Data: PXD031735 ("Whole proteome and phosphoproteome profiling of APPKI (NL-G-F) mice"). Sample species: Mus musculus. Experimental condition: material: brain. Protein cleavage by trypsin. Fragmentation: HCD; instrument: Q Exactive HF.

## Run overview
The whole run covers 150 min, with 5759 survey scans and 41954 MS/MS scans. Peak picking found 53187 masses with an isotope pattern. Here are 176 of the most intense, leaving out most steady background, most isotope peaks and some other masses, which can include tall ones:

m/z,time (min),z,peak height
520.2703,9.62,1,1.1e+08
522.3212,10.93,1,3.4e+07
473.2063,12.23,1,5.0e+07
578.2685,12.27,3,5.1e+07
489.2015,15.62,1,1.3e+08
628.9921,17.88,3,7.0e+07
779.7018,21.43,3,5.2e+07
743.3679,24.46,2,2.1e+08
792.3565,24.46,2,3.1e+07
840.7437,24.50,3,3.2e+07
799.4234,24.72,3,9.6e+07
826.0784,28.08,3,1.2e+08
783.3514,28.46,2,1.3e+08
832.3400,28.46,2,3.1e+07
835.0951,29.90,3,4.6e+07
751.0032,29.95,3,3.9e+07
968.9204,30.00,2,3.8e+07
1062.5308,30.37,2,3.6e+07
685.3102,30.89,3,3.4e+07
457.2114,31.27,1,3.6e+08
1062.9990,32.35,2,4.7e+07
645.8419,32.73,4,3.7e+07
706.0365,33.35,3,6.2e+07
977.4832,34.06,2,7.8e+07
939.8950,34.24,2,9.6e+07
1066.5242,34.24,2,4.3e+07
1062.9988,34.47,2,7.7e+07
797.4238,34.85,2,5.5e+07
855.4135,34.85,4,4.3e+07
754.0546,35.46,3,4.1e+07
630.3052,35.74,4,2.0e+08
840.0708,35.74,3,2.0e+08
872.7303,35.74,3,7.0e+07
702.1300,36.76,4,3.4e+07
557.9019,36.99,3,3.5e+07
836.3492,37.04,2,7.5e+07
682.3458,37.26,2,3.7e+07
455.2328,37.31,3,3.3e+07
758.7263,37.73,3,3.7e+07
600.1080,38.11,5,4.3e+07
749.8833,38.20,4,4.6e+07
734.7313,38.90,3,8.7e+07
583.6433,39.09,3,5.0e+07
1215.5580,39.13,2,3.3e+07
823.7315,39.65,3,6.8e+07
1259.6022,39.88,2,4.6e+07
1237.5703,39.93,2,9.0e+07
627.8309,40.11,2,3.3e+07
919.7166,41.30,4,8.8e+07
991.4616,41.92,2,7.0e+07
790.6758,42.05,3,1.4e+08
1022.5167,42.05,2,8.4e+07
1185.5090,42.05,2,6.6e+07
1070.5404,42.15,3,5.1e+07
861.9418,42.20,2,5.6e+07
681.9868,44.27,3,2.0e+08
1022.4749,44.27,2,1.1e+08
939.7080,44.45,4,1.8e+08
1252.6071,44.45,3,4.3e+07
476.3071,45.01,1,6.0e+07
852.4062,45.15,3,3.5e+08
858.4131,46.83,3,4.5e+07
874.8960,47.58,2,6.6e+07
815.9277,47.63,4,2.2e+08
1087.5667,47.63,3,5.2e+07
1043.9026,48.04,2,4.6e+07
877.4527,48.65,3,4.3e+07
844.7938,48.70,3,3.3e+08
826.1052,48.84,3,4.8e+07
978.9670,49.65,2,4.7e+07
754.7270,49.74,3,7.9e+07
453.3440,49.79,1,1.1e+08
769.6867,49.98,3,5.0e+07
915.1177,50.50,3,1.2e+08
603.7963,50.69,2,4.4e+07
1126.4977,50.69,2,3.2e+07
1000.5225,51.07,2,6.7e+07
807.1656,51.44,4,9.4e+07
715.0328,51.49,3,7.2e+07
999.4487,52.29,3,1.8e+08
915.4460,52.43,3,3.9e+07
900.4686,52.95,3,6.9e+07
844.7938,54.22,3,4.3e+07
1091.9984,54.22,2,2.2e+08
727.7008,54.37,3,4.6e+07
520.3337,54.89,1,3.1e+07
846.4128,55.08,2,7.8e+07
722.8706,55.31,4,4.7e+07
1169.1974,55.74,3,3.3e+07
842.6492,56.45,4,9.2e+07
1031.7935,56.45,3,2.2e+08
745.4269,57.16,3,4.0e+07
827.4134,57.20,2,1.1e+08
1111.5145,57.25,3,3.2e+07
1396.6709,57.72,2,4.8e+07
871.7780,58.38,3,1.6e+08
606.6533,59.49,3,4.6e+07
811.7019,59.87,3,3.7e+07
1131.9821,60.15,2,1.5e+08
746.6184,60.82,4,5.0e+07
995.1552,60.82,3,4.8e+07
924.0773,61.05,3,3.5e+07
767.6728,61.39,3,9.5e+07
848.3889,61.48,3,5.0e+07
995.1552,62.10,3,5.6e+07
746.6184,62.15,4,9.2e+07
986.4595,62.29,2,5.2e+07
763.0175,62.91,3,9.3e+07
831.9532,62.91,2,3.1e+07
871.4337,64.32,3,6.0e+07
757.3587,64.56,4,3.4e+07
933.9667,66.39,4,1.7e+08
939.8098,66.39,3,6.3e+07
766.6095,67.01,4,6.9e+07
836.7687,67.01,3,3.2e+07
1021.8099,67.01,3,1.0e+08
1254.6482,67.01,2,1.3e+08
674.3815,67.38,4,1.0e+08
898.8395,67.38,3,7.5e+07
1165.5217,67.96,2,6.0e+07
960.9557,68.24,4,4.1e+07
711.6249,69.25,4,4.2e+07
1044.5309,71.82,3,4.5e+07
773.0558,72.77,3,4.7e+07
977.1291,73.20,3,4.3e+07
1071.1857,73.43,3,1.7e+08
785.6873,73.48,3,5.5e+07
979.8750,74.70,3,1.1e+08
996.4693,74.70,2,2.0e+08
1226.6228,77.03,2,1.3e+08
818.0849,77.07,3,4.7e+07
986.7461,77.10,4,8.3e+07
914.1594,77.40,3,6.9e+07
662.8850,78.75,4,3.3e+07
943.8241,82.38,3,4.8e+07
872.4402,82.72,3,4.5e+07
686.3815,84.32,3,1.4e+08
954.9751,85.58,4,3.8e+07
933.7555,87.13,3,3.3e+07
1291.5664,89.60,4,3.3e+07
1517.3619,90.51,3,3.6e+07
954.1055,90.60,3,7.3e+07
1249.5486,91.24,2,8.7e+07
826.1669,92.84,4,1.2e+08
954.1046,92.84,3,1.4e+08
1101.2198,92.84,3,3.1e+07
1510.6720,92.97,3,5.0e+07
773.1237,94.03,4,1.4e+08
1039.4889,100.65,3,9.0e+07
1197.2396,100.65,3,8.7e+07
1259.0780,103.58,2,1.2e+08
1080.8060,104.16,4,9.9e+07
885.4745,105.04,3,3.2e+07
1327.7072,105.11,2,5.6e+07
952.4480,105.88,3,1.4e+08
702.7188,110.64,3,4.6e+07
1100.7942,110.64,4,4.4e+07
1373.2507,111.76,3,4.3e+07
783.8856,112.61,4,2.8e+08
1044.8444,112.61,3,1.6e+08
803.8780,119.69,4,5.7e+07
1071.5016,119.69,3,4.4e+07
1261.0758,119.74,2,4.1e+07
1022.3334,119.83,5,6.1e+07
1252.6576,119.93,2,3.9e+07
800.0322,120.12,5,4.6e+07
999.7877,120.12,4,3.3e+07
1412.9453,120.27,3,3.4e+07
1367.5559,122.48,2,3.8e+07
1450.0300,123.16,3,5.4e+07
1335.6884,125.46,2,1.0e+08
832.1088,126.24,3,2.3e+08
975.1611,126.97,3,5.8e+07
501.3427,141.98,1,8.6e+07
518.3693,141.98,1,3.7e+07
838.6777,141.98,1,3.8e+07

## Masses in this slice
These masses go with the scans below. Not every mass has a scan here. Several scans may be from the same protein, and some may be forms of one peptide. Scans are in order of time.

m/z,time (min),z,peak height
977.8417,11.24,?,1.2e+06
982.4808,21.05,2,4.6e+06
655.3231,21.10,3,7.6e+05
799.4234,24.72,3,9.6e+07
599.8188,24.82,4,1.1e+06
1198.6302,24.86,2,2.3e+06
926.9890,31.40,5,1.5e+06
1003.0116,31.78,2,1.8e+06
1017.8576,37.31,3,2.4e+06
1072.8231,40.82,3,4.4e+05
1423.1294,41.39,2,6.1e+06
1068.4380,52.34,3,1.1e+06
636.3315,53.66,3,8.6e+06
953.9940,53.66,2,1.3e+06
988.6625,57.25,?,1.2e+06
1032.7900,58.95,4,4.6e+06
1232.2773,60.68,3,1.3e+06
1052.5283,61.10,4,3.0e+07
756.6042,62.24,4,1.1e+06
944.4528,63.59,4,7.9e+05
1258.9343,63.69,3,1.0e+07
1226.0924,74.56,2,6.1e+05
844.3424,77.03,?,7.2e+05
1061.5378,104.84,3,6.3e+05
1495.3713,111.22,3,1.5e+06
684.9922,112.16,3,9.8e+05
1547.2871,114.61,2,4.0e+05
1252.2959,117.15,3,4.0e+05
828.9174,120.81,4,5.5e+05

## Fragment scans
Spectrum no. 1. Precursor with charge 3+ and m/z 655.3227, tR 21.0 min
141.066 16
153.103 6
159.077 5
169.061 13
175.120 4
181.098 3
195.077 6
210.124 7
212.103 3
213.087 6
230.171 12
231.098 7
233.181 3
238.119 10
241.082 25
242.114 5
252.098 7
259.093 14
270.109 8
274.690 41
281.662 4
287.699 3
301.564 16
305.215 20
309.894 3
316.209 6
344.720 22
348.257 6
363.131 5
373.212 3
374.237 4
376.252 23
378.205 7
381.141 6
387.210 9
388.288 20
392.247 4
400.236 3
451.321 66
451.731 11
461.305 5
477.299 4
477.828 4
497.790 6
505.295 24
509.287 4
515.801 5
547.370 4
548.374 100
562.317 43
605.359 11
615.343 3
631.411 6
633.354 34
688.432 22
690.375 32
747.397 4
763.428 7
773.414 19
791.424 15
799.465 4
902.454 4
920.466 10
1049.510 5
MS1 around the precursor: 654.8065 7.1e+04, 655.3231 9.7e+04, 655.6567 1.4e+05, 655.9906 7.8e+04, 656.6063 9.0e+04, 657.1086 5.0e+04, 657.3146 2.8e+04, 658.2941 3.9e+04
Matched peaks: 141.066: int GT-H2O, 159.077: int GT, 213.087: int TE-H2O, 231.098: int TE, 241.082: int EE-H2O, 259.093: int EE, 274.690: y2++, 305.215: intact tag, 316.209: y3-H3PO4++, 344.720: y4-H3PO4++, 348.257: a1, 376.252: b1, 451.321: y1, 477.299: a2, 505.295: b2, 548.374: y2, 562.317: b3, 605.359: a4, 615.343: b4-H2O, 631.411: y3-H3PO4, 633.354: b4, 688.432: y4-H3PO4, 690.375: b5, 763.428: a6, 773.414: b6-H2O, 791.424: b6, 902.454: b7-H2O, 920.466: b7, 1049.510: b8
Matches: {"(tmtpro)-AEGAGTEEEGT(ph)PK(tmtpro)": "99%"}
Protein: Brain acid soluble protein 1 (Basp1, Q91XV3)

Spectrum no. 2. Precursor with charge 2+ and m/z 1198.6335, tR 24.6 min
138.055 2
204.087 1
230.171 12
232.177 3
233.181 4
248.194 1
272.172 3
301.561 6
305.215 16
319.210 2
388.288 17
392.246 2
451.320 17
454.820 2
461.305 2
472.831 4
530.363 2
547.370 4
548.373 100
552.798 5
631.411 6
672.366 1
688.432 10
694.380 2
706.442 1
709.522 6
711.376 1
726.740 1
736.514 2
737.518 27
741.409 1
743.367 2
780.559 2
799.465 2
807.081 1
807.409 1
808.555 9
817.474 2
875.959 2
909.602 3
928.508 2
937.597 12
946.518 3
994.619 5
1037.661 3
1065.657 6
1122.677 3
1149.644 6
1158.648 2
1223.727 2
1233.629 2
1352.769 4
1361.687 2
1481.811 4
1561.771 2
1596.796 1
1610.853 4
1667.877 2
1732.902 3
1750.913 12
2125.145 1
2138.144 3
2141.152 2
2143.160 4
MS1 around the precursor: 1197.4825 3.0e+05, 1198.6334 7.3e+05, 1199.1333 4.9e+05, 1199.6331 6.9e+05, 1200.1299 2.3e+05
Relative to scan 1, this peptide measures about 432.31 Da heavier. Recurring here: that scan's y1 and y2. Shifted by that mass: that scan's b1 to 808.555 (b2 here), b2 to 937.597 (b3 here), b3 to 994.619 (b4 here), b4 to 1065.657 (b5 here), b5 to 1122.677 (b6 here).
Matched peaks: 305.215: intact tag, 451.320: y1, 530.363: y2-H2O, 548.373: y2, 631.411: y3-H3PO4, 688.432: y4-H3PO4, 709.522: a1, 711.376: y3-H2O, 737.518: b1, 741.409: b9++, 780.559: a2, 808.555: b2, 817.474: y5-H3PO4, 875.959: b12-H3PO4++, 909.602: a3, 937.597: b3, 946.518: y6-H3PO4, 994.619: b4, 1037.661: a5, 1065.657: b5, 1122.677: b6, 1149.644: precursor-H3PO4++, 1223.727: b7, 1233.629: y9-H3PO4, 1352.769: b8, 1361.687: y11-H3PO4, 1481.811: b9, 1561.771: y13-H3PO4, 1610.853: b10, 1667.877: b11, 1750.913: b12-H3PO4
Matches: {"(tmtpro)-K(tmtpro)AEGAGTEEEGT(ph)PK(tmtpro)": "99%"}
Protein: Brain acid soluble protein 1 (Basp1, Q91XV3)

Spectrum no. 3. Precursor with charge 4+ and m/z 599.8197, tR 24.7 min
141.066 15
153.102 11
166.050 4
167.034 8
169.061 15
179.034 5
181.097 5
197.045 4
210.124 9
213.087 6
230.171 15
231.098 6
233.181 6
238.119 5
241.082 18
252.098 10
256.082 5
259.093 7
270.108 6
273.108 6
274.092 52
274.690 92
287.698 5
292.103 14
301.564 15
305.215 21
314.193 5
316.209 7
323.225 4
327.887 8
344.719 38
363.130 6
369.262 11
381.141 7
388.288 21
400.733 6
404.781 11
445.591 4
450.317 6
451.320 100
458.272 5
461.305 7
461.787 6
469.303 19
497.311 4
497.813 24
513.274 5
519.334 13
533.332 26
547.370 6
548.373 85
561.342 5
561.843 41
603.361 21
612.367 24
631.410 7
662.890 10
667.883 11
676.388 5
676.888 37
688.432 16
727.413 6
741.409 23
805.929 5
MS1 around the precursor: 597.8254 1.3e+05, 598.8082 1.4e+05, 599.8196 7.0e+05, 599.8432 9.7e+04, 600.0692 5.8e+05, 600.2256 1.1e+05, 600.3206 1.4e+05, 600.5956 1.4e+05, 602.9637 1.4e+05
Same neutral mass as scan 2, at another charge and at about the same time. Recurring here: that scan's b9++, y1 and y2.
Matched peaks: 213.087: int TE-H2O, 231.098: int TE, 241.082: int EE-H2O, 259.093: int EE, 274.690: y2++, 305.215: intact tag, 316.209: y3-H3PO4++, 344.719: y4-H3PO4++, 369.262: b1++, 404.781: b2++, 451.320: y1, 469.303: b3++, 497.813: b4++, 533.332: b5++, 548.373: y2, 561.843: b6++, 603.361: b7-H2O++, 612.367: b7++, 631.410: y3-H3PO4, 667.883: b8-H2O++, 676.888: b8++, 688.432: y4-H3PO4, 741.409: b9++, 805.929: b10++
Matches: {"(tmtpro)-K(tmtpro)AEGAGTEEEGT(ph)PK(tmtpro)": "99%"}
Protein: Brain acid soluble protein 1 (Basp1, Q91XV3)

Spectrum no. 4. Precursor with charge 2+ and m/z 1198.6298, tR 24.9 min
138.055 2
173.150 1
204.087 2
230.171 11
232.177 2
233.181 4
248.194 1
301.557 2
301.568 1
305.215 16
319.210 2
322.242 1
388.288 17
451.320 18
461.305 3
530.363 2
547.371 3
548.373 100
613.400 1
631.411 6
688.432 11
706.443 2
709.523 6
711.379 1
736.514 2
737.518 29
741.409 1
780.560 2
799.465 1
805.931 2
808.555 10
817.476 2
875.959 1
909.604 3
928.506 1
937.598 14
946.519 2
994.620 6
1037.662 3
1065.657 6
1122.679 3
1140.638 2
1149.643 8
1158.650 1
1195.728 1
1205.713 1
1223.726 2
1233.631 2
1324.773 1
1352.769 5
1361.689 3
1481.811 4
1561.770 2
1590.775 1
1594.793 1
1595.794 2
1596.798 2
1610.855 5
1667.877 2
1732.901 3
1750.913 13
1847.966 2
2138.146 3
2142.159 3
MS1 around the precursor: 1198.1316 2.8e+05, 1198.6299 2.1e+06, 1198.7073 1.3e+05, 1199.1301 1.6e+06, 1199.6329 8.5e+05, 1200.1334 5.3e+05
The same neutral mass as scan 3, in a different charge state and at about the same time. The peaks in common include scan 3's b9++, b10++, y1 and y2.
Matched peaks: 305.215: intact tag, 451.320: y1, 530.363: y2-H2O, 548.373: y2, 631.411: y3-H3PO4, 688.432: y4-H3PO4, 709.523: a1, 711.379: y3-H2O, 737.518: b1, 741.409: b9++, 780.560: a2, 805.931: b10++, 808.555: b2, 817.476: y5-H3PO4, 875.959: b12-H3PO4++, 909.604: a3, 937.598: b3, 946.519: y6-H3PO4, 994.620: b4, 1037.662: a5, 1065.657: b5, 1122.679: b6, 1149.643: precursor-H3PO4++, 1195.728: a7, 1205.713: b7-H2O, 1223.726: b7, 1233.631: y9-H3PO4, 1324.773: a8, 1352.769: b8, 1361.689: y11-H3PO4, 1481.811: b9, 1561.770: y13-H3PO4, 1610.855: b10, 1667.877: b11, 1750.913: b12-H3PO4, 1847.966: b13-H3PO4
Matches: {"(tmtpro)-K(tmtpro)AEGAGTEEEGT(ph)PK(tmtpro)": "99%"}
Protein: Brain acid soluble protein 1 (Basp1, Q91XV3)

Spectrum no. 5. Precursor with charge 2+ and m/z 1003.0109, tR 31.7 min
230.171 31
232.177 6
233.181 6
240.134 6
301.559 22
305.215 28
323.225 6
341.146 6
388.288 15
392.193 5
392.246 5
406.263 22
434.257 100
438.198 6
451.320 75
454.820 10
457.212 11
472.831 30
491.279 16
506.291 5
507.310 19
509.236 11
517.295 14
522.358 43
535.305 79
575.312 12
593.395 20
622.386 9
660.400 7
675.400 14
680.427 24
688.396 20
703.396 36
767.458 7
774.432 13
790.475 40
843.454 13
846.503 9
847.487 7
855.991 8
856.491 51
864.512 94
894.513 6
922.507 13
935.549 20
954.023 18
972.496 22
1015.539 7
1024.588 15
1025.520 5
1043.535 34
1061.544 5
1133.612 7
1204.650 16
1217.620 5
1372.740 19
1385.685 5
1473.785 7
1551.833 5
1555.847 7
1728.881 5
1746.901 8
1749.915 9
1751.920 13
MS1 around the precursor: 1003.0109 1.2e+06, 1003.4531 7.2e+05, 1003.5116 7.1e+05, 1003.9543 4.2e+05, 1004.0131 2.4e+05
Matched peaks: 240.134: int PAA, 305.215: intact tag, 406.263: a1, 434.257: b1, 451.320: y1, 507.310: a2, 517.295: b2-H2O, 522.358: y2, 535.305: b2, 593.395: y3, 675.400: a4, 680.427: y4, 703.396: b4, 767.458: y5, 774.432: b5, 843.454: b6-H3PO4, 846.503: y6-H2O, 847.487: y6-NH3, 864.512: y6, 935.549: y7, 954.023: precursor-H3PO4++, 972.496: b7-H3PO4, 1043.535: b8-H3PO4, 1133.612: y9-H3PO4, 1204.650: y10-H3PO4, 1372.740: y12-H3PO4, 1385.685: b12-H3PO4, 1473.785: y13-H3PO4
Matches: {"(tmtpro)-ETPAAS(ph)EAPSSAAK(tmtpro)": "99%"}
Protein: Brain acid soluble protein 1 (Basp1, Q91XV3)

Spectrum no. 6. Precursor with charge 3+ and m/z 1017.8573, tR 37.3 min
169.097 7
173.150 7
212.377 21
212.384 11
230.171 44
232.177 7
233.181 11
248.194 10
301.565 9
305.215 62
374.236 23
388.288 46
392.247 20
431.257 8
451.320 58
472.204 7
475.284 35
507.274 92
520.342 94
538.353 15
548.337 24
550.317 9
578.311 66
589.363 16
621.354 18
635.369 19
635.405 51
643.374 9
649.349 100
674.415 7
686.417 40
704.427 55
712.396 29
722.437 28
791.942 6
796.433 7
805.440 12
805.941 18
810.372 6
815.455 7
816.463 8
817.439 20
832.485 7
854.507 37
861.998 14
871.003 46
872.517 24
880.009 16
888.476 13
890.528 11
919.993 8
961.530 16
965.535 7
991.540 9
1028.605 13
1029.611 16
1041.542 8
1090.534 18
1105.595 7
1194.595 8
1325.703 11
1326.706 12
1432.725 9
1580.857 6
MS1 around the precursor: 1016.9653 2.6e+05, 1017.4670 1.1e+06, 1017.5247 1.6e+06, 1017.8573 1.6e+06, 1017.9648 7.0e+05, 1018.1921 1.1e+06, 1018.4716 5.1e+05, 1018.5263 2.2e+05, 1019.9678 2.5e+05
Matched peaks: 169.097: int AP, 305.215: intact tag, 392.247: b1, 451.320: y1, 507.274: b2, 520.342: y2-H2O, 538.353: y2, 550.317: a3, 578.311: b3, 621.354: a4, 635.369: int DSK(tmtpro), 649.349: b4, 704.427: y4-H2O, 722.437: y4, 796.433: b11-H2O++, 805.440: b11++, 805.941: b11++ isotope, 817.439: b6, 872.517: y6-H2O, 888.476: b7, 890.528: y6, 1090.534: b9
Matches: {"(tmtpro)-SDAAPAASDSK(tmtpro)PSS(ph)AEPAPSSK(tmtpro) via the M+1 peak": "35%", "(tmtpro)-SDAAPAASDSK(tmtpro)PS(ph)SAEPAPSSK(tmtpro) via the M+1 peak": "30%", "(tmtpro)-SDAAPAASDSK(tmtpro)PSSAEPAPS(ph)SK(tmtpro) via the M+1 peak": "25%", "(tmtpro)-SDAAPAASDSK(tmtpro)PSSAEPAPSS(ph)K(tmtpro) via the M+1 peak": "5%"}
Localization is not certain.
Protein: Brain acid soluble protein 1 (Basp1, Q91XV3)

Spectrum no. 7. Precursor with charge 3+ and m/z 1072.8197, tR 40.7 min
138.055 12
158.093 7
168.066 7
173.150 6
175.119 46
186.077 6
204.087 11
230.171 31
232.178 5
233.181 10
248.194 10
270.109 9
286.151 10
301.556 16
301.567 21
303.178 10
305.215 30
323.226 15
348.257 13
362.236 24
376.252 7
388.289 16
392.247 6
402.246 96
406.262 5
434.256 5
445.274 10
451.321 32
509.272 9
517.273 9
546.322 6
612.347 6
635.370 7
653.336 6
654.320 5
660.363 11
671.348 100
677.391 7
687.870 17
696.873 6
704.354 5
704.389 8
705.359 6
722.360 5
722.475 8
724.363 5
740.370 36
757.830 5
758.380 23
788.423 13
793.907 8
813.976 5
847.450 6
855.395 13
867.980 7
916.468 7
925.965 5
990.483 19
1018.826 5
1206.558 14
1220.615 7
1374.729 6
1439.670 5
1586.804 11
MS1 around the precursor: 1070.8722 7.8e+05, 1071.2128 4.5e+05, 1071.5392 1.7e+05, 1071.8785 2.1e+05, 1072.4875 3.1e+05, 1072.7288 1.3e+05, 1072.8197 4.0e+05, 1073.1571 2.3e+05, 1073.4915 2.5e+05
Matched peaks: 158.093: y1-NH3, 175.119: y1, 270.109: int PGD, 286.151: y2-NH3, 303.178: y2, 305.215: intact tag, 362.236: b1, 402.246: y3, 445.274: b2-CH4SO, 509.272: b2, 517.273: y4, 546.322: b3-CH4SO, 635.370: int DSK(tmtpro), 653.336: y6-H2O, 654.320: y6-NH3, 660.363: b4-CH4SO, 671.348: y6, 687.870: y10-H3PO4++, 724.363: b4, 740.370: y7-H3PO4, 788.423: b5-CH4SO, 793.907: y12-H3PO4++, 847.450: int PDSK(tmtpro)D, 855.395: y8-H3PO4, 990.483: b7-CH4SO, 1206.558: b9-CH4SO, 1374.729: y10-H3PO4, 1586.804: y12-H3PO4
Matches: {"(tmtpro)-GM(ox)TNQSDTDNFPDSK(tmtpro)DS(ph)PGDVQR via the M+1 peak": "80%", "(tmtpro)-GM(ox)TNQSDTDNFPDS(ph)K(tmtpro)DSPGDVQR via the M+1 peak": "20%"}
Localization is not certain.
Protein: T-box brain protein 1 (Tbr1, Q64336)

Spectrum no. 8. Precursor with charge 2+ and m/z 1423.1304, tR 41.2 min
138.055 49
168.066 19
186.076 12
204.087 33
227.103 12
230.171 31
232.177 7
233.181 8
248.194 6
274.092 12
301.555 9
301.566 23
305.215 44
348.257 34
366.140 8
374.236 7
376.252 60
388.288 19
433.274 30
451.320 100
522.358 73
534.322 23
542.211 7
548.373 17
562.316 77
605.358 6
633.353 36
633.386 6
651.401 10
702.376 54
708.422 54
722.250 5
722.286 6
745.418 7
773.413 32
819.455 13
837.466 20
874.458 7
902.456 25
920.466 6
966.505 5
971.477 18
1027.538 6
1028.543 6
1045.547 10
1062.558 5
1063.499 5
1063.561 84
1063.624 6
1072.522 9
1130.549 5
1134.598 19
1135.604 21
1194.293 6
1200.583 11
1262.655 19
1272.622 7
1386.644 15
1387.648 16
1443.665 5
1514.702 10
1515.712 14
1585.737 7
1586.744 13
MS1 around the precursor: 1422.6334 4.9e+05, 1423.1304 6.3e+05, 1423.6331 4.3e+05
Matched peaks: 227.103: int PE, 305.215: intact tag, 348.257: a1, 376.252: b1, 433.274: b2, 451.320: y1, 522.358: y2, 534.322: a3, 542.211: int PEEGE, 562.316: b3, 605.358: a4, 633.353: b4, 633.386: y3-H2O, 651.401: y3, 702.376: b5-H3PO4, 708.422: y4, 773.413: b6-H3PO4, 819.455: y5-H2O, 837.466: y5, 902.456: b7-H3PO4, 966.505: y6, 1045.547: y7-H2O, 1063.561: y7, 1134.598: y8, 1135.604: y8 isotope, 1262.655: y10
Matches: {"(tmtpro)-AGEAS(ph)AES(ph)TGAADGAAPEEGEAK(tmtpro) via the M+1 peak": "35%", "(tmtpro)-AGEASAES(ph)T(ph)GAADGAAPEEGEAK(tmtpro) via the M+1 peak": "35%", "(tmtpro)-AGEAS(ph)AEST(ph)GAADGAAPEEGEAK(tmtpro) via the M+1 peak": "25%"}
Localization is not certain.
Protein: Brain acid soluble protein 1 (Basp1, Q91XV3)

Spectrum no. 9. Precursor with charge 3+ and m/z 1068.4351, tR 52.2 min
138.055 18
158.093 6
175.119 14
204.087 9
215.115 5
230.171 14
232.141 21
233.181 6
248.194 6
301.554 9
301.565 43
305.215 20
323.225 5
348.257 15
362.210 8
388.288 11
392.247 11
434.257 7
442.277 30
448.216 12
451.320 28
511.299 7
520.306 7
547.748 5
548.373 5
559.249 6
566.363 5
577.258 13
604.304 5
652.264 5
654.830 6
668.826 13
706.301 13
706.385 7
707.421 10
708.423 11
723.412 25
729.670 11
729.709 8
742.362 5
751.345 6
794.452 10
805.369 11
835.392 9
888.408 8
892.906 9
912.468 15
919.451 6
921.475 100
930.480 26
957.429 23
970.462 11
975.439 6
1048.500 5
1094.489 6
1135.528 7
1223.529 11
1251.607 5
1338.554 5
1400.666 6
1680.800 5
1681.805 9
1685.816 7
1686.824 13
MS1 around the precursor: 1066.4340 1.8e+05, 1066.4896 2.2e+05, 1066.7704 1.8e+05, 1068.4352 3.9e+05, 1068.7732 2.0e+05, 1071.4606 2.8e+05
Matched peaks: 158.093: y1-NH3, 175.119: y1, 215.115: y2-NH3, 232.141: y2, 305.215: intact tag, 362.210: b3++, 448.216: y4, 559.249: y5-H2O, 577.258: y5, 604.304: b8++, 668.826: b9++, 706.301: y6, 706.385: b3-NH3, 723.412: b3, 742.362: b10++, 805.369: y7, 835.392: b12++, 888.408: y8-H3PO4, 892.906: b13++, 957.429: b14++
Matches: {"(tmtpro)-FRDPGSENEFADDEHS(ph)T(ph)VEESEGR": "99%"}
Protein: Sodium channel protein type 8 subunit alpha (Scn8a, Q9WTU3)

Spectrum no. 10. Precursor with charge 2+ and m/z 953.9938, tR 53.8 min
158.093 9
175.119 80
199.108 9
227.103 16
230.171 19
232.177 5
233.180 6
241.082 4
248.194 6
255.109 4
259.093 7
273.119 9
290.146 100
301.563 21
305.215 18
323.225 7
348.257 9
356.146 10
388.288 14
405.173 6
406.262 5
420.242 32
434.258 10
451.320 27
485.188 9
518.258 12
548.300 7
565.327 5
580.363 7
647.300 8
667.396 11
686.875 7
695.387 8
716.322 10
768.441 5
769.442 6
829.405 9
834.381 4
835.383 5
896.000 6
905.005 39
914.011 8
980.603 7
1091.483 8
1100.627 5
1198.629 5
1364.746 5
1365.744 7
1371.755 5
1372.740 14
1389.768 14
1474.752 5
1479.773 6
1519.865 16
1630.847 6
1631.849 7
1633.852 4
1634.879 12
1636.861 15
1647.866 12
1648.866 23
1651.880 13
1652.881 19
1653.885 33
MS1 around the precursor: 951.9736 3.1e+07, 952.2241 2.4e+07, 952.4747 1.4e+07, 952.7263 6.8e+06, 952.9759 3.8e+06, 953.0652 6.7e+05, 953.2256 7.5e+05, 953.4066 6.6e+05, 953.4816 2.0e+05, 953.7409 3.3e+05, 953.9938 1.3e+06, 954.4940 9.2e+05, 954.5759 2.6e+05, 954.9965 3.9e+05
Matched peaks: 158.093: y1-NH3, 175.119: y1, 273.119: y2-NH3, 290.146: y2, 305.215: intact tag, 405.173: y3, 420.242: b1, 518.258: y4, 548.300: b2, 647.300: y5, 695.387: y9-H3PO4++, 716.322: y6-H3PO4, 829.405: y7-H3PO4, 905.005: precursor-H3PO4++, 980.603: b3, 1389.768: y9-H3PO4, 1519.865: b8-H3PO4, 1634.879: b9-H3PO4
Matches: {"(tmtpro)-DQK(tmtpro)LS(ph)ELDDR": "99%"}
Protein: Vesicle-associated membrane protein 2 (Vamp2, P63044) (or a close relative)

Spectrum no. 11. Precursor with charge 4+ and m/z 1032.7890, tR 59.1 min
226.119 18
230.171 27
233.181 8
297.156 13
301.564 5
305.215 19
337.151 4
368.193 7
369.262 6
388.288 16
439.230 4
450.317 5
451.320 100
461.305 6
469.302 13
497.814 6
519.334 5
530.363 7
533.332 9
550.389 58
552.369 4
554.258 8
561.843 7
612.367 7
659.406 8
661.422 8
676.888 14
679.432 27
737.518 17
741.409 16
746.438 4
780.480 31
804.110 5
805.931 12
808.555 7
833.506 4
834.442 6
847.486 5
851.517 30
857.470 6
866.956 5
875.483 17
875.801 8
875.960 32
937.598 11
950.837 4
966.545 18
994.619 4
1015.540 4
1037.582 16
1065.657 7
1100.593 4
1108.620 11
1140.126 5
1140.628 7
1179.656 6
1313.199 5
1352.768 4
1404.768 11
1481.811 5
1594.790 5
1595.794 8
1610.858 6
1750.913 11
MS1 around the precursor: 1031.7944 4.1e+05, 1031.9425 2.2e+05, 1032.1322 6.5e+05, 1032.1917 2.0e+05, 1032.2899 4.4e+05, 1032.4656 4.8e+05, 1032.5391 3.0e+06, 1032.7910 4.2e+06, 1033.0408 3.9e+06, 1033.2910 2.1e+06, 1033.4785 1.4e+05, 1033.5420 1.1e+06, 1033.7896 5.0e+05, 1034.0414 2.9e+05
Matched peaks: 226.119: int PQ, 297.156: int PQA, 305.215: intact tag, 368.193: int PQAA, 369.262: b1++, 439.230: int PQAAA, 451.320: y1, 469.302: b3++, 497.814: b4++, 530.363: int PK(tmtpro), 533.332: b5++, 550.389: y2, 554.258: int PQAAAD, 561.843: b6++, 612.367: b7++, 659.406: int PK(tmtpro)E, 661.422: y3-H2O, 676.888: b8++, 679.432: y3, 737.518: b1, 741.409: b9++, 746.438: int PK(tmtpro)ES, 780.480: y4, 805.931: b10++, 808.555: b2, 833.506: y5-H2O, 834.442: b11++, 851.517: y5, 875.483: int PK(tmtpro)ESE, 875.960: b12-H3PO4++, 937.598: b3, 966.545: y6, 994.619: b4, 1037.582: y7, 1065.657: b5, 1108.620: y8, 1140.126: y16++, 1140.628: b14-H3PO4++, 1179.656: y9, 1313.199: b17-H3PO4++, 1352.768: b8, 1404.768: y11, 1481.811: b9, 1610.858: b10, 1750.913: b12-H3PO4
Matches: {"(tmtpro)-K(tmtpro)AEGAGTEEEGT(ph)PK(tmtpro)ESEPQAAADATEVK(tmtpro) via the M+1 peak": "99%"}
Protein: Brain acid soluble protein 1 (Basp1, Q91XV3)

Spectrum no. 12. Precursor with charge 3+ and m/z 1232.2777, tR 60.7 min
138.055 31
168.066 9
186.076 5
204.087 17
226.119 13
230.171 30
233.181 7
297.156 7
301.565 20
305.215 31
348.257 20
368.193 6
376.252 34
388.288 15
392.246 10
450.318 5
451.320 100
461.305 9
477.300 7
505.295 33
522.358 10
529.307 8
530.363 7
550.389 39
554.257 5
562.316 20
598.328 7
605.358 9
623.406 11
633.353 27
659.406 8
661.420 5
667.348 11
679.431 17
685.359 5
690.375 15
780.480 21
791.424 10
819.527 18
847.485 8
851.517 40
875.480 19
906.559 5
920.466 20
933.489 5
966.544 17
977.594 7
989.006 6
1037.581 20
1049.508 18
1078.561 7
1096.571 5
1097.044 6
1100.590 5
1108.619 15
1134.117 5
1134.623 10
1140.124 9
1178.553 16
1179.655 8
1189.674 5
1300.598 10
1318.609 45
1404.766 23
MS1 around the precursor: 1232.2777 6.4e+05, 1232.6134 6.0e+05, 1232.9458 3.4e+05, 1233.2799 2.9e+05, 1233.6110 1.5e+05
Relative to scan 1, this peptide measures about 1730.86 Da heavier. Shared peaks include scan 1's b2, b3, b4, b5, b6, b7, b8 and y1. Moved by the same mass, divided by the ion's charge: scan 1's y2++ to 1140.124 (y16++ here).
Matched peaks: 226.119: int PQ, 297.156: int PQA, 305.215: intact tag, 348.257: a1, 368.193: int PQAA, 376.252: b1, 451.320: y1, 477.300: a2, 505.295: b2, 530.363: int PK(tmtpro), 550.389: y2, 554.257: int PQAAAD, 562.316: b3, 605.358: a4, 633.353: b4, 659.406: int PK(tmtpro)E, 661.420: y3-H2O, 679.431: y3, 690.375: b5, 780.480: y4, 791.424: b6, 851.517: y5, 875.480: int PK(tmtpro)ESE, 920.466: b7, 966.544: y6, 989.006: b14-H3PO4++, 1037.581: y7, 1049.508: b8, 1097.044: b16-H3PO4++, 1108.619: y8, 1140.124: y16++, 1178.553: b9, 1179.655: y9, 1318.609: b11-H3PO4, 1404.766: y11
Matches: {"(tmtpro)-AEGAGTEEEGT(ph)PK(tmtpro)ESEPQAAADATEVK(tmtpro)": "98%"}
Protein: Brain acid soluble protein 1 (Basp1, Q91XV3)

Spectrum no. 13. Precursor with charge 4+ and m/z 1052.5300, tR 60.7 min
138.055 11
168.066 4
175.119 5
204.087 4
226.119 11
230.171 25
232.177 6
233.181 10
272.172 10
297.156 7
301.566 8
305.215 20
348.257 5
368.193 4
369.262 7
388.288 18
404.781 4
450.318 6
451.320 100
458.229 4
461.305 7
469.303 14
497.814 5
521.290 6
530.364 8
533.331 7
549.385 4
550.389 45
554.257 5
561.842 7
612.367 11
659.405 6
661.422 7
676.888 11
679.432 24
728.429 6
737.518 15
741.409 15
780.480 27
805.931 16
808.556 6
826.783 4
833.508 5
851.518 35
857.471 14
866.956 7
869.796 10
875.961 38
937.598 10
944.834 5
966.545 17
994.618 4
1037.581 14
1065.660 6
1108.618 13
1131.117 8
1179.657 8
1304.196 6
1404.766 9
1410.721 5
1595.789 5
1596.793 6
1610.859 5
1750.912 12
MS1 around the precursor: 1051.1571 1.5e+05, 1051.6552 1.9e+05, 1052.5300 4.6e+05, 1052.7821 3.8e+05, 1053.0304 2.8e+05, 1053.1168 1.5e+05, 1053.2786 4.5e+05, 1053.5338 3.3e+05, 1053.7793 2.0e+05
Compared with scan 12, the neutral mass is about 512.28 Da heavier. The peaks in common include that scan's y3, y4, y5, y6, y7, y8, y9 and y11.
Matched peaks: 226.119: int PQ, 297.156: int PQA, 305.215: intact tag, 368.193: int PQAA, 369.262: b1++, 404.781: b2++, 451.320: y1, 469.303: b3++, 497.814: b4++, 530.364: int PK(tmtpro), 533.331: b5++, 550.389: y2, 554.257: int PQAAAD, 561.842: b6++, 612.367: b7++, 659.405: int PK(tmtpro)E, 661.422: y3-H2O, 676.888: b8++, 679.432: y3, 737.518: b1, 741.409: b9++, 780.480: y4, 805.931: b10++, 808.556: b2, 833.508: y5-H2O, 851.518: y5, 875.961: b12-H3PO4++, 937.598: b3, 966.545: y6, 994.618: b4, 1037.581: y7, 1065.660: b5, 1108.618: y8, 1131.117: y16-H3PO4++, 1179.657: y9, 1404.766: y11, 1610.859: b10, 1750.912: b12-H3PO4
Matches: {"(tmtpro)-K(tmtpro)AEGAGTEEEGT(ph)PK(tmtpro)ES(ph)EPQAAADATEVK(tmtpro)": "99%"}
Protein: Brain acid soluble protein 1 (Basp1, Q91XV3)

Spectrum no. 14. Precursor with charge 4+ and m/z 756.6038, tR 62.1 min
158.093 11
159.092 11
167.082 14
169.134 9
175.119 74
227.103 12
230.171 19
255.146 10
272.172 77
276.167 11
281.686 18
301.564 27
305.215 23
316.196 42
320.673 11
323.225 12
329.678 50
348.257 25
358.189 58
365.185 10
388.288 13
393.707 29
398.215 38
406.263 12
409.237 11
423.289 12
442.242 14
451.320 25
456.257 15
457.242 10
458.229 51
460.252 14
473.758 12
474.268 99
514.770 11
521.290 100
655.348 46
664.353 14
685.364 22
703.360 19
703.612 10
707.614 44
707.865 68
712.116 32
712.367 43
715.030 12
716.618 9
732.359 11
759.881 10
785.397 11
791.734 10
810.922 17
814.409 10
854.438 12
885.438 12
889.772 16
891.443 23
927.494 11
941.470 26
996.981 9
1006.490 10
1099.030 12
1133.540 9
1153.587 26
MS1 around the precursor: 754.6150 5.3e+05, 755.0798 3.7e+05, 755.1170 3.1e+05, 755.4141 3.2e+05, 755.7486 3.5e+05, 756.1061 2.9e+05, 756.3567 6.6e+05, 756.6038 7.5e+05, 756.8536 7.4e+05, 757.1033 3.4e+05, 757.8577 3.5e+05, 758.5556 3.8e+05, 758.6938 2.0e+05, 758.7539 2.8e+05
Matched peaks: 158.093: y1-NH3, 159.092: Imm-W, 175.119: y1, 276.167: y2, 281.686: b2++, 305.215: intact tag, 316.196: b3-H3PO4++, 365.185: b3++, 406.263: b1, 409.237: b4-H3PO4++, 456.257: y4-H2O, 457.242: y4-NH3, 458.229: b4++, 473.758: b5-H3PO4++, 474.268: y4, 655.348: y12-H3PO4++, 685.364: y7-H3PO4, 759.881: b11-H3PO4++, 810.922: y15-H3PO4++, 814.409: y8-H3PO4, 854.438: y16-H3PO4++, 927.494: y9-H3PO4, 941.470: y18-H3PO4++, 1099.030: y20-H3PO4++, 1153.587: y11-H3PO4
Matches: {"(tmtpro)-TRS(ph)WESSSPVDRPELEAAS(ph)PTTR": "99%"}
Protein: Zinc finger C3HC-type protein 1 (Zc3hc1, Q80YV2)

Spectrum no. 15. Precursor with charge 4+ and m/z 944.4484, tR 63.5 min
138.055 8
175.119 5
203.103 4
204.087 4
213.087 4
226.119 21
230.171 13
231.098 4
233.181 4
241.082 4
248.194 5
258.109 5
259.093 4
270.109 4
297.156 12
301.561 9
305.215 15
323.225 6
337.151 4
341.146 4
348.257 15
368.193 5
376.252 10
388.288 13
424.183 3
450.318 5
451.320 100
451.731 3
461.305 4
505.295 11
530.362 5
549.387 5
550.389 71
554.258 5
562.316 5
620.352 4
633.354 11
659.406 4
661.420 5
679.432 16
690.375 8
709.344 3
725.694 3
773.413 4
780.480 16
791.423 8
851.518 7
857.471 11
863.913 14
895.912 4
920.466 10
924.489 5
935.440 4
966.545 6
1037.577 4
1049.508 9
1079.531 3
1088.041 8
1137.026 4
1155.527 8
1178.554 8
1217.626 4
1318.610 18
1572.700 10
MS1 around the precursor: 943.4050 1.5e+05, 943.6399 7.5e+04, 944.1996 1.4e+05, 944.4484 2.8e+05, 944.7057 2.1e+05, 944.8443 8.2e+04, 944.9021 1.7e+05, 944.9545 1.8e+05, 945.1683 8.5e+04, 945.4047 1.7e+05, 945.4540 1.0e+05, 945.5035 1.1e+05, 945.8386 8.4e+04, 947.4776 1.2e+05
Relative to scan 12, this peptide measures about 79.95 Da heavier. Recurring here: that scan's b9, y1, y2, y3, y4, y5, y6 and y7.
Matched peaks: 203.103: int TE-CO, 213.087: int TE-H2O, 226.119: int PQ, 231.098: int TE, 241.082: int EE-H2O, 258.109: int EGA, 259.093: int EE, 297.156: int PQA, 305.215: intact tag, 348.257: a1, 368.193: int PQAA, 376.252: b1, 451.320: y1, 505.295: b2, 530.362: int PK(tmtpro), 550.389: y2, 554.258: int PQAAAD, 562.316: b3, 633.354: b4, 659.406: int PK(tmtpro)E, 661.420: y3-H2O, 679.432: y3, 690.375: b5, 773.413: b6-H2O, 780.480: y4, 791.423: b6, 851.518: y5, 920.466: b7, 924.489: b13-H3PO4++, 966.545: y6, 1037.577: y7, 1049.508: b8, 1137.026: b16-H3PO4++, 1178.554: b9, 1318.610: b11-H3PO4
Matches: {"(tmtpro)-AEGAGTEEEGT(ph)PK(tmtpro)ES(ph)EPQAAADATEVK(tmtpro)": "99%"}
Protein: Brain acid soluble protein 1 (Basp1, Q91XV3)

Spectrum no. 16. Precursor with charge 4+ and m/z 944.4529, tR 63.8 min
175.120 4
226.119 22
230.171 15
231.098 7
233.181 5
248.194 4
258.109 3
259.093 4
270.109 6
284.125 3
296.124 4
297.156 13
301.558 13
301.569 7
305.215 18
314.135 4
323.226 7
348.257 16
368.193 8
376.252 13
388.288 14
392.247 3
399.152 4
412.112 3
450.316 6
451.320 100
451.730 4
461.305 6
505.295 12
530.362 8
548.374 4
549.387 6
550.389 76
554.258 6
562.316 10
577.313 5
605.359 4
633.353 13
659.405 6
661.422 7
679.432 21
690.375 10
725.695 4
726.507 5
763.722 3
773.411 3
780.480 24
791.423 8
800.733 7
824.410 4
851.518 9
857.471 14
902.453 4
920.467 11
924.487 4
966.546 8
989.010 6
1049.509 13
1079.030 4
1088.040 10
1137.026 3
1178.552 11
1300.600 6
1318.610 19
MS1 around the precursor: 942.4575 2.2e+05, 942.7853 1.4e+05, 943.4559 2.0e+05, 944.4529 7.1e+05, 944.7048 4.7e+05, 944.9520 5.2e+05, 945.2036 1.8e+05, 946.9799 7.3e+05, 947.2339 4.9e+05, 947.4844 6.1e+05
The same precursor as scan 15 and at about the same time. The peaks in common include scan 15's b8, b9, y1, y2, y3, y4, y5 and y6.
Matched peaks: 226.119: int PQ, 231.098: int TE, 258.109: int EGA, 259.093: int EE, 297.156: int PQA, 305.215: intact tag, 348.257: a1, 368.193: int PQAA, 376.252: b1, 451.320: y1, 505.295: b2, 530.362: int PK(tmtpro), 550.389: y2, 554.258: int PQAAAD, 562.316: b3, 605.359: a4, 633.353: b4, 659.405: int PK(tmtpro)E, 661.422: y3-H2O, 679.432: y3, 690.375: b5, 773.411: b6-H2O, 780.480: y4, 791.423: b6, 851.518: y5, 902.453: b7-H2O, 920.467: b7, 924.487: b13-H3PO4++, 966.546: y6, 989.010: b14-H3PO4++, 1049.509: b8, 1137.026: b16-H3PO4++, 1178.552: b9, 1318.610: b11-H3PO4
Matches: {"(tmtpro)-AEGAGTEEEGT(ph)PK(tmtpro)ES(ph)EPQAAADATEVK(tmtpro)": "99%"}
Protein: Brain acid soluble protein 1 (Basp1, Q91XV3)

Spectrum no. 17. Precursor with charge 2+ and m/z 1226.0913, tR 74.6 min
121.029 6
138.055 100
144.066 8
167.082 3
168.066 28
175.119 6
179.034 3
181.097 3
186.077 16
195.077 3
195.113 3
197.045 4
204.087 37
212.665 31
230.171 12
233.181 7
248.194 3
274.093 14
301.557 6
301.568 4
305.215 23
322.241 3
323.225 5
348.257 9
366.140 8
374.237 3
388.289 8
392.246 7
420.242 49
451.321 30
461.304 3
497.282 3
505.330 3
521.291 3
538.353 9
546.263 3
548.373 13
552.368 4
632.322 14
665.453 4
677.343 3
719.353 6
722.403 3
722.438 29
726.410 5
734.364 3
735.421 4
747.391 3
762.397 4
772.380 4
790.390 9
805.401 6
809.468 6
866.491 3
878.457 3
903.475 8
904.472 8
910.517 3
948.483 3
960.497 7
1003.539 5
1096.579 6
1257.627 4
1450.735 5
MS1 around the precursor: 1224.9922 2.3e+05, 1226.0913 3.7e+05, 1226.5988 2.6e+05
Matched peaks: 305.215: intact tag, 392.246: a1, 420.242: b1, 451.321: y1, 538.353: y2, 632.322: b3, 719.353: b4, 722.438: y4, 762.397: a5, 772.380: b5-H2O, 790.390: b5, 809.468: y5, 903.475: b6, 904.472: b6 isotope, 910.517: y6, 960.497: b7, 1096.579: y8, 1257.627: b10-H3PO4, 1450.735: y12-H3PO4
Matches: {"(tmtpro)-DPDSALGIS(ph)DGETSPSSK(tmtpro)": "99%"}
Protein: Cordon-bleu protein-like 1 (Cobll1, Q3UMF0)

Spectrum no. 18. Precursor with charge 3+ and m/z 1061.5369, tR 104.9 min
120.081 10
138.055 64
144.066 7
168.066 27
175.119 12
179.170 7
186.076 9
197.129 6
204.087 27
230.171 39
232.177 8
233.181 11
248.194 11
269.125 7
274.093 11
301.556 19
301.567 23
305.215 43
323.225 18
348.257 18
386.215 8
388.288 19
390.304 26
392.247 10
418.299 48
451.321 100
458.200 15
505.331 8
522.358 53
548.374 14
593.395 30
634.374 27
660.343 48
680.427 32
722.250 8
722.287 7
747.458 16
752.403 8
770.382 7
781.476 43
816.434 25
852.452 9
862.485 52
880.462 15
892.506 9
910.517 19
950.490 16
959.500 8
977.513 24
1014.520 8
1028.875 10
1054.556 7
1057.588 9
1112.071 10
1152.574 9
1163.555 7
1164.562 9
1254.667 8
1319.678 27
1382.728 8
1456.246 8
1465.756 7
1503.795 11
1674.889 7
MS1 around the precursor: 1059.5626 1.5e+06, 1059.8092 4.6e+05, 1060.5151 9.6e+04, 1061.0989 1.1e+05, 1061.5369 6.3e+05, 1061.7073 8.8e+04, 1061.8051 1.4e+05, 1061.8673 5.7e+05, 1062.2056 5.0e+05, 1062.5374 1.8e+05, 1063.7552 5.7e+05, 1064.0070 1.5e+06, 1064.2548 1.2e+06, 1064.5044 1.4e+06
Matched peaks: 120.081: Imm-F, 305.215: intact tag, 390.304: a1, 418.299: b1, 451.321: y1, 458.200: int DDRA, 505.331: b2, 522.358: y2, 593.395: y3, 634.374: b3, 660.343: b9++, 680.427: y4, 747.458: b4, 752.403: b11++, 781.476: y5, 816.434: b12++, 862.485: b5, 880.462: b14++, 892.506: y6-H2O, 910.517: y6, 950.490: b16-H3PO4++, 959.500: b6-H2O, 977.513: b6, 1014.520: b17-H3PO4++, 1028.875: precursor-H3PO4+++, 1054.556: y18-H3PO4++, 1057.588: y7, 1112.071: y19-H3PO4++, 1152.574: b19-H3PO4++, 1254.667: y9-H3PO4, 1319.678: b9, 1382.728: y11-H3PO4, 1503.795: b11
Matches: {"(tmtpro)-LSELDDRADALQAGAS(ph)QFETSAAK(tmtpro)": "99%"}
Protein: Vesicle-associated membrane protein 2 (Vamp2, P63044) (or a close relative)

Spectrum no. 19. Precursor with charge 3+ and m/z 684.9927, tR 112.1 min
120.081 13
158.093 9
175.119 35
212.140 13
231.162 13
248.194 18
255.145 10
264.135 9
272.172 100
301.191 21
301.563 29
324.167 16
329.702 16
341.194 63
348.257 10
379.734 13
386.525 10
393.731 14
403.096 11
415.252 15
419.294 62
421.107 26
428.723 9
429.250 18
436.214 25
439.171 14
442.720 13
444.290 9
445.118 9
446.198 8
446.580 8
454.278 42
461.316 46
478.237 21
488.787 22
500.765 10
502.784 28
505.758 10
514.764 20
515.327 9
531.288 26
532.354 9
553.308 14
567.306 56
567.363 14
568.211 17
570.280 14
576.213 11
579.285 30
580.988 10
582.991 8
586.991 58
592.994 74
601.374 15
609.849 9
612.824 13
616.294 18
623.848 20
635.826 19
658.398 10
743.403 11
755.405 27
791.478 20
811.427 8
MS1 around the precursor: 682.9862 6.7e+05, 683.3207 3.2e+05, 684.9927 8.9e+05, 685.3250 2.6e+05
Matched peaks: none made
Matches: unassigned

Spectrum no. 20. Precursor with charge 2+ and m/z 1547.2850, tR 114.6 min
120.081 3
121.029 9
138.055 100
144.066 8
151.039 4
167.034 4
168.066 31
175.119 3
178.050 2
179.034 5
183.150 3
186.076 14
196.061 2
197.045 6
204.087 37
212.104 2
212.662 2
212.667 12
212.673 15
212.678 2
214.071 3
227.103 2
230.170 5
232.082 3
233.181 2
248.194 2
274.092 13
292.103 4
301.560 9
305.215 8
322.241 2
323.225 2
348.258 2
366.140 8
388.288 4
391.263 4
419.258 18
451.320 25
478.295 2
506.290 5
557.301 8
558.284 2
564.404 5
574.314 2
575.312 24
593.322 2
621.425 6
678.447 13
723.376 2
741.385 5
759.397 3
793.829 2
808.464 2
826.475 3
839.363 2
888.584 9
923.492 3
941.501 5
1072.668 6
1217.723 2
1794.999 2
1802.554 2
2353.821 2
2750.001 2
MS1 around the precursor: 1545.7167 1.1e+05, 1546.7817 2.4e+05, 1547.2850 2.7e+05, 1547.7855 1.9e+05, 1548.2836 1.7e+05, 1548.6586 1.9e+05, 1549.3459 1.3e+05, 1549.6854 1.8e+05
Matched peaks: 120.081: Imm-F, 305.215: intact tag, 391.263: a1, 419.258: b1, 451.320: y1, 478.295: a2, 506.290: b2, 564.404: y2, 575.312: b3-H2O, 593.322: b3, 621.425: y3, 678.447: y4, 759.397: b5-H2O, 888.584: y6, 1072.668: y8
Matches: {"(tmtpro)-NSSPSISPNTSFASDGS(ph)PSPLGGIK(tmtpro) via the M+1 peak": "30%", "(tmtpro)-NSS(ph)PSISPNTSFASDGSPSPLGGIK(tmtpro) via the M+1 peak": "15%", "(tmtpro)-NSSPS(ph)ISPNTSFASDGSPSPLGGIK(tmtpro) via the M+1 peak": "15%", "(tmtpro)-NSSPSIS(ph)PNTSFASDGSPSPLGGIK(tmtpro) via the M+1 peak": "10%"}
Localization is not certain.
Protein: 5'-3' exoribonuclease 2 (Xrn2, Q9DBR1), if the peptide is right

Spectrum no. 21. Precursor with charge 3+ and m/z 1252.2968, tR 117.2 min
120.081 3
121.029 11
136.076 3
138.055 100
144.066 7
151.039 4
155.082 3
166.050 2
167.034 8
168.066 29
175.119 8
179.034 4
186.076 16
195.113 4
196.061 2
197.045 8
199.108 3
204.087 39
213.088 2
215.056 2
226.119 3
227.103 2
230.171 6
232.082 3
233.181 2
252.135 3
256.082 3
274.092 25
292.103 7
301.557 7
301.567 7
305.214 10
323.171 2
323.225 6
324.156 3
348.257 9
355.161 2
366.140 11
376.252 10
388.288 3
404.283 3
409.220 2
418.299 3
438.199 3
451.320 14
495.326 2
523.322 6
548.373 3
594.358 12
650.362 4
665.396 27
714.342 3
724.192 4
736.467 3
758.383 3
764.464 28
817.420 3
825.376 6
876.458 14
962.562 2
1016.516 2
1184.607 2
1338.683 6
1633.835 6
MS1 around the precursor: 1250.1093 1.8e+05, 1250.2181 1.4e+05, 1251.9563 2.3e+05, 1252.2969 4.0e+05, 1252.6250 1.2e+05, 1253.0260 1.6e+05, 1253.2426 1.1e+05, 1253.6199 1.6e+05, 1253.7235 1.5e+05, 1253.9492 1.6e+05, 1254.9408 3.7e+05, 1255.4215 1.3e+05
Matched peaks: 120.081: Imm-F, 175.119: y1, 226.119: int GPA, 252.135: int PGP, 305.214: intact tag, 323.171: int QPP, 324.156: int PPE, 348.257: a1, 355.161: int PEQ, 376.252: b1, 409.220: y3, 438.199: int PPEN, 495.326: a2, 523.322: b2, 594.358: b3, 650.362: y5, 665.396: b4, 736.467: a5, 764.464: b5, 817.420: y16-H3PO4++, 876.458: y7, 962.562: b7, 1016.516: y9-H3PO4, 1184.607: y11-H3PO4, 1338.683: y13-H3PO4, 1633.835: y16-H3PO4
Matches: {"(tmtpro)-AFAAVPTVHPPENSATQPPTPGPAAS(ph)PEQLSFR via the M+1 peak": "90%"}
Protein: Protein scribble homolog (Scrib, Q80U72)

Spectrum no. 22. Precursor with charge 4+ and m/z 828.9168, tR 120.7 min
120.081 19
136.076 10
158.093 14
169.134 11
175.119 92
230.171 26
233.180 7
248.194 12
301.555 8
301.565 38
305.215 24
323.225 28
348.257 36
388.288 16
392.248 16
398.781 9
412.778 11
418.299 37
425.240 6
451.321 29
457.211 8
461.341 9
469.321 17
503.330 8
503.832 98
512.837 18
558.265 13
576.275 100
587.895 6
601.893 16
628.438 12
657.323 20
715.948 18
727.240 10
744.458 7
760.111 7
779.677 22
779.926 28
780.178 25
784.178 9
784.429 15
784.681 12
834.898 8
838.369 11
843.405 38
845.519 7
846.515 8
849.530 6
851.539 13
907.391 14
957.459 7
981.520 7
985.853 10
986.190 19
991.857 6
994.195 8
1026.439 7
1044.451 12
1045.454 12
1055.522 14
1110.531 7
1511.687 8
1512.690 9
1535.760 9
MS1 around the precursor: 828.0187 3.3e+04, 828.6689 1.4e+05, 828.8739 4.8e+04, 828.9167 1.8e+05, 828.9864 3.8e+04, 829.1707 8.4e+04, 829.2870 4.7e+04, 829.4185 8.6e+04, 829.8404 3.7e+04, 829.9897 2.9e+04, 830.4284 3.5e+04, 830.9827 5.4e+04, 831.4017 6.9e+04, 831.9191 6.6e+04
Matched peaks: 120.081: Imm-F, 158.093: y1-NH3, 175.119: y1, 305.215: intact tag, 392.248: b1, 412.778: b2++, 425.240: int PVLD, 469.321: b3++, 503.832: b4-H3PO4++, 558.265: y6-H2O, 576.275: y6, 601.893: b6-H3PO4++, 657.323: y12-H3PO4++, 715.948: b8-H3PO4++, 744.458: b9-H3PO4++, 838.369: y8, 843.405: y16-H3PO4++, 907.391: y9-H3PO4, 957.459: y18-H3PO4++, 1044.451: y10-H3PO4, 1045.454: y10-H3PO4 isotope, 1055.522: y20-H3PO4++
Matches: {"(tmtpro)-SK(tmtpro)LS(ph)PVLDGVSELRHS(ph)FDGSAADR via the M+1 peak": "99%"}
Protein: T-box brain protein 1 (Tbr1, Q64336)

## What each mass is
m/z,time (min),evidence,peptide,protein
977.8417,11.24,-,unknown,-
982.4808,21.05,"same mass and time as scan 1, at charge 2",(tmtpro)-AEGAGTEEEGT(ph)PK(tmtpro),Basp1
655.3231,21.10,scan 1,(tmtpro)-AEGAGTEEEGT(ph)PK(tmtpro),Basp1
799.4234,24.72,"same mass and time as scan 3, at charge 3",(tmtpro)-K(tmtpro)AEGAGTEEEGT(ph)PK(tmtpro),Basp1
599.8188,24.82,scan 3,(tmtpro)-K(tmtpro)AEGAGTEEEGT(ph)PK(tmtpro),Basp1
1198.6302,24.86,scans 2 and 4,(tmtpro)-K(tmtpro)AEGAGTEEEGT(ph)PK(tmtpro),Basp1
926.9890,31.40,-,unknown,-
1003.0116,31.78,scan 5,(tmtpro)-ETPAAS(ph)EAPSSAAK(tmtpro),Basp1
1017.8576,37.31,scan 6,(tmtpro)-SDAAPAASDSK(tmtpro)PSS(ph)AEPAPSSK(tmtpro) via the M+1 peak (site uncertain),Basp1
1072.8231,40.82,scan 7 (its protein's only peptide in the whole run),(tmtpro)-GM(ox)TNQSDTDNFPDSK(tmtpro)DS(ph)PGDVQR via the M+1 peak (site uncertain),Tbr1 (rests on one peptide)
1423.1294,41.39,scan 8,(tmtpro)-AGEAS(ph)AES(ph)TGAADGAAPEEGEAK(tmtpro) via the M+1 peak (site uncertain),Basp1
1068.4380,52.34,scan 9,(tmtpro)-FRDPGSENEFADDEHS(ph)T(ph)VEESEGR,Scn8a
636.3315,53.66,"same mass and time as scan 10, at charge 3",(tmtpro)-DQK(tmtpro)LS(ph)ELDDR,Vamp2 (or a close relative)
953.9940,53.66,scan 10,(tmtpro)-DQK(tmtpro)LS(ph)ELDDR,Vamp2 (or a close relative)
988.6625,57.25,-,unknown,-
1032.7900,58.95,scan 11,(tmtpro)-K(tmtpro)AEGAGTEEEGT(ph)PK(tmtpro)ESEPQAAADATEVK(tmtpro) via the M+1 peak,Basp1
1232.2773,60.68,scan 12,(tmtpro)-AEGAGTEEEGT(ph)PK(tmtpro)ESEPQAAADATEVK(tmtpro),Basp1
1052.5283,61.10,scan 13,(tmtpro)-K(tmtpro)AEGAGTEEEGT(ph)PK(tmtpro)ES(ph)EPQAAADATEVK(tmtpro),Basp1
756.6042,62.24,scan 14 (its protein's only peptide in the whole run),(tmtpro)-TRS(ph)WESSSPVDRPELEAAS(ph)PTTR,Zc3hc1 (rests on one peptide)
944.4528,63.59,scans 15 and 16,(tmtpro)-AEGAGTEEEGT(ph)PK(tmtpro)ES(ph)EPQAAADATEVK(tmtpro),Basp1
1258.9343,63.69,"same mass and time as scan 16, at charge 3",(tmtpro)-AEGAGTEEEGT(ph)PK(tmtpro)ES(ph)EPQAAADATEVK(tmtpro),Basp1
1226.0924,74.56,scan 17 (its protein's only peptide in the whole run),(tmtpro)-DPDSALGIS(ph)DGETSPSSK(tmtpro),Cobll1 (rests on one peptide)
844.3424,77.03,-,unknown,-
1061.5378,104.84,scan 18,(tmtpro)-LSELDDRADALQAGAS(ph)QFETSAAK(tmtpro),Vamp2 (or a close relative)
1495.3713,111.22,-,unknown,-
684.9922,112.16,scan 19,unknown,-
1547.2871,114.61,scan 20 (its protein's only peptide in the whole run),(tmtpro)-NSSPSISPNTSFASDGS(ph)PSPLGGIK(tmtpro) via the M+1 peak (only a guess),"Xrn2, if the peptide is right (rests on one peptide)"
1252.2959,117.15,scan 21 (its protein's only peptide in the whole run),(tmtpro)-AFAAVPTVHPPENSATQPPTPGPAAS(ph)PEQLSFR via the M+1 peak,Scrib (rests on one peptide)
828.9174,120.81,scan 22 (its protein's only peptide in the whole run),(tmtpro)-SK(tmtpro)LS(ph)PVLDGVSELRHS(ph)FDGSAADR via the M+1 peak,Tbr1 (rests on one peptide)

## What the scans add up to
- Scans 1, 2, 3, 4, 5, 6, 8, 11, 12, 13, 15 and 16: 7 peptides of Brain acid soluble protein 1 (Basp1, Q91XV3). These scans cover residues 25-52, 124-146 and 160-195 of its 226 residues.
- Scans 7 and 22: 2 peptides of T-box brain protein 1 (Tbr1, Q64336). These scans cover residues 58-104 of its 681 residues.
- Scans 10 and 18: 2 peptides of Vesicle-associated membrane protein 2 (Vamp2, P63044). These scans cover residues 57-83 of its 116 residues. Each could also come from a close relative.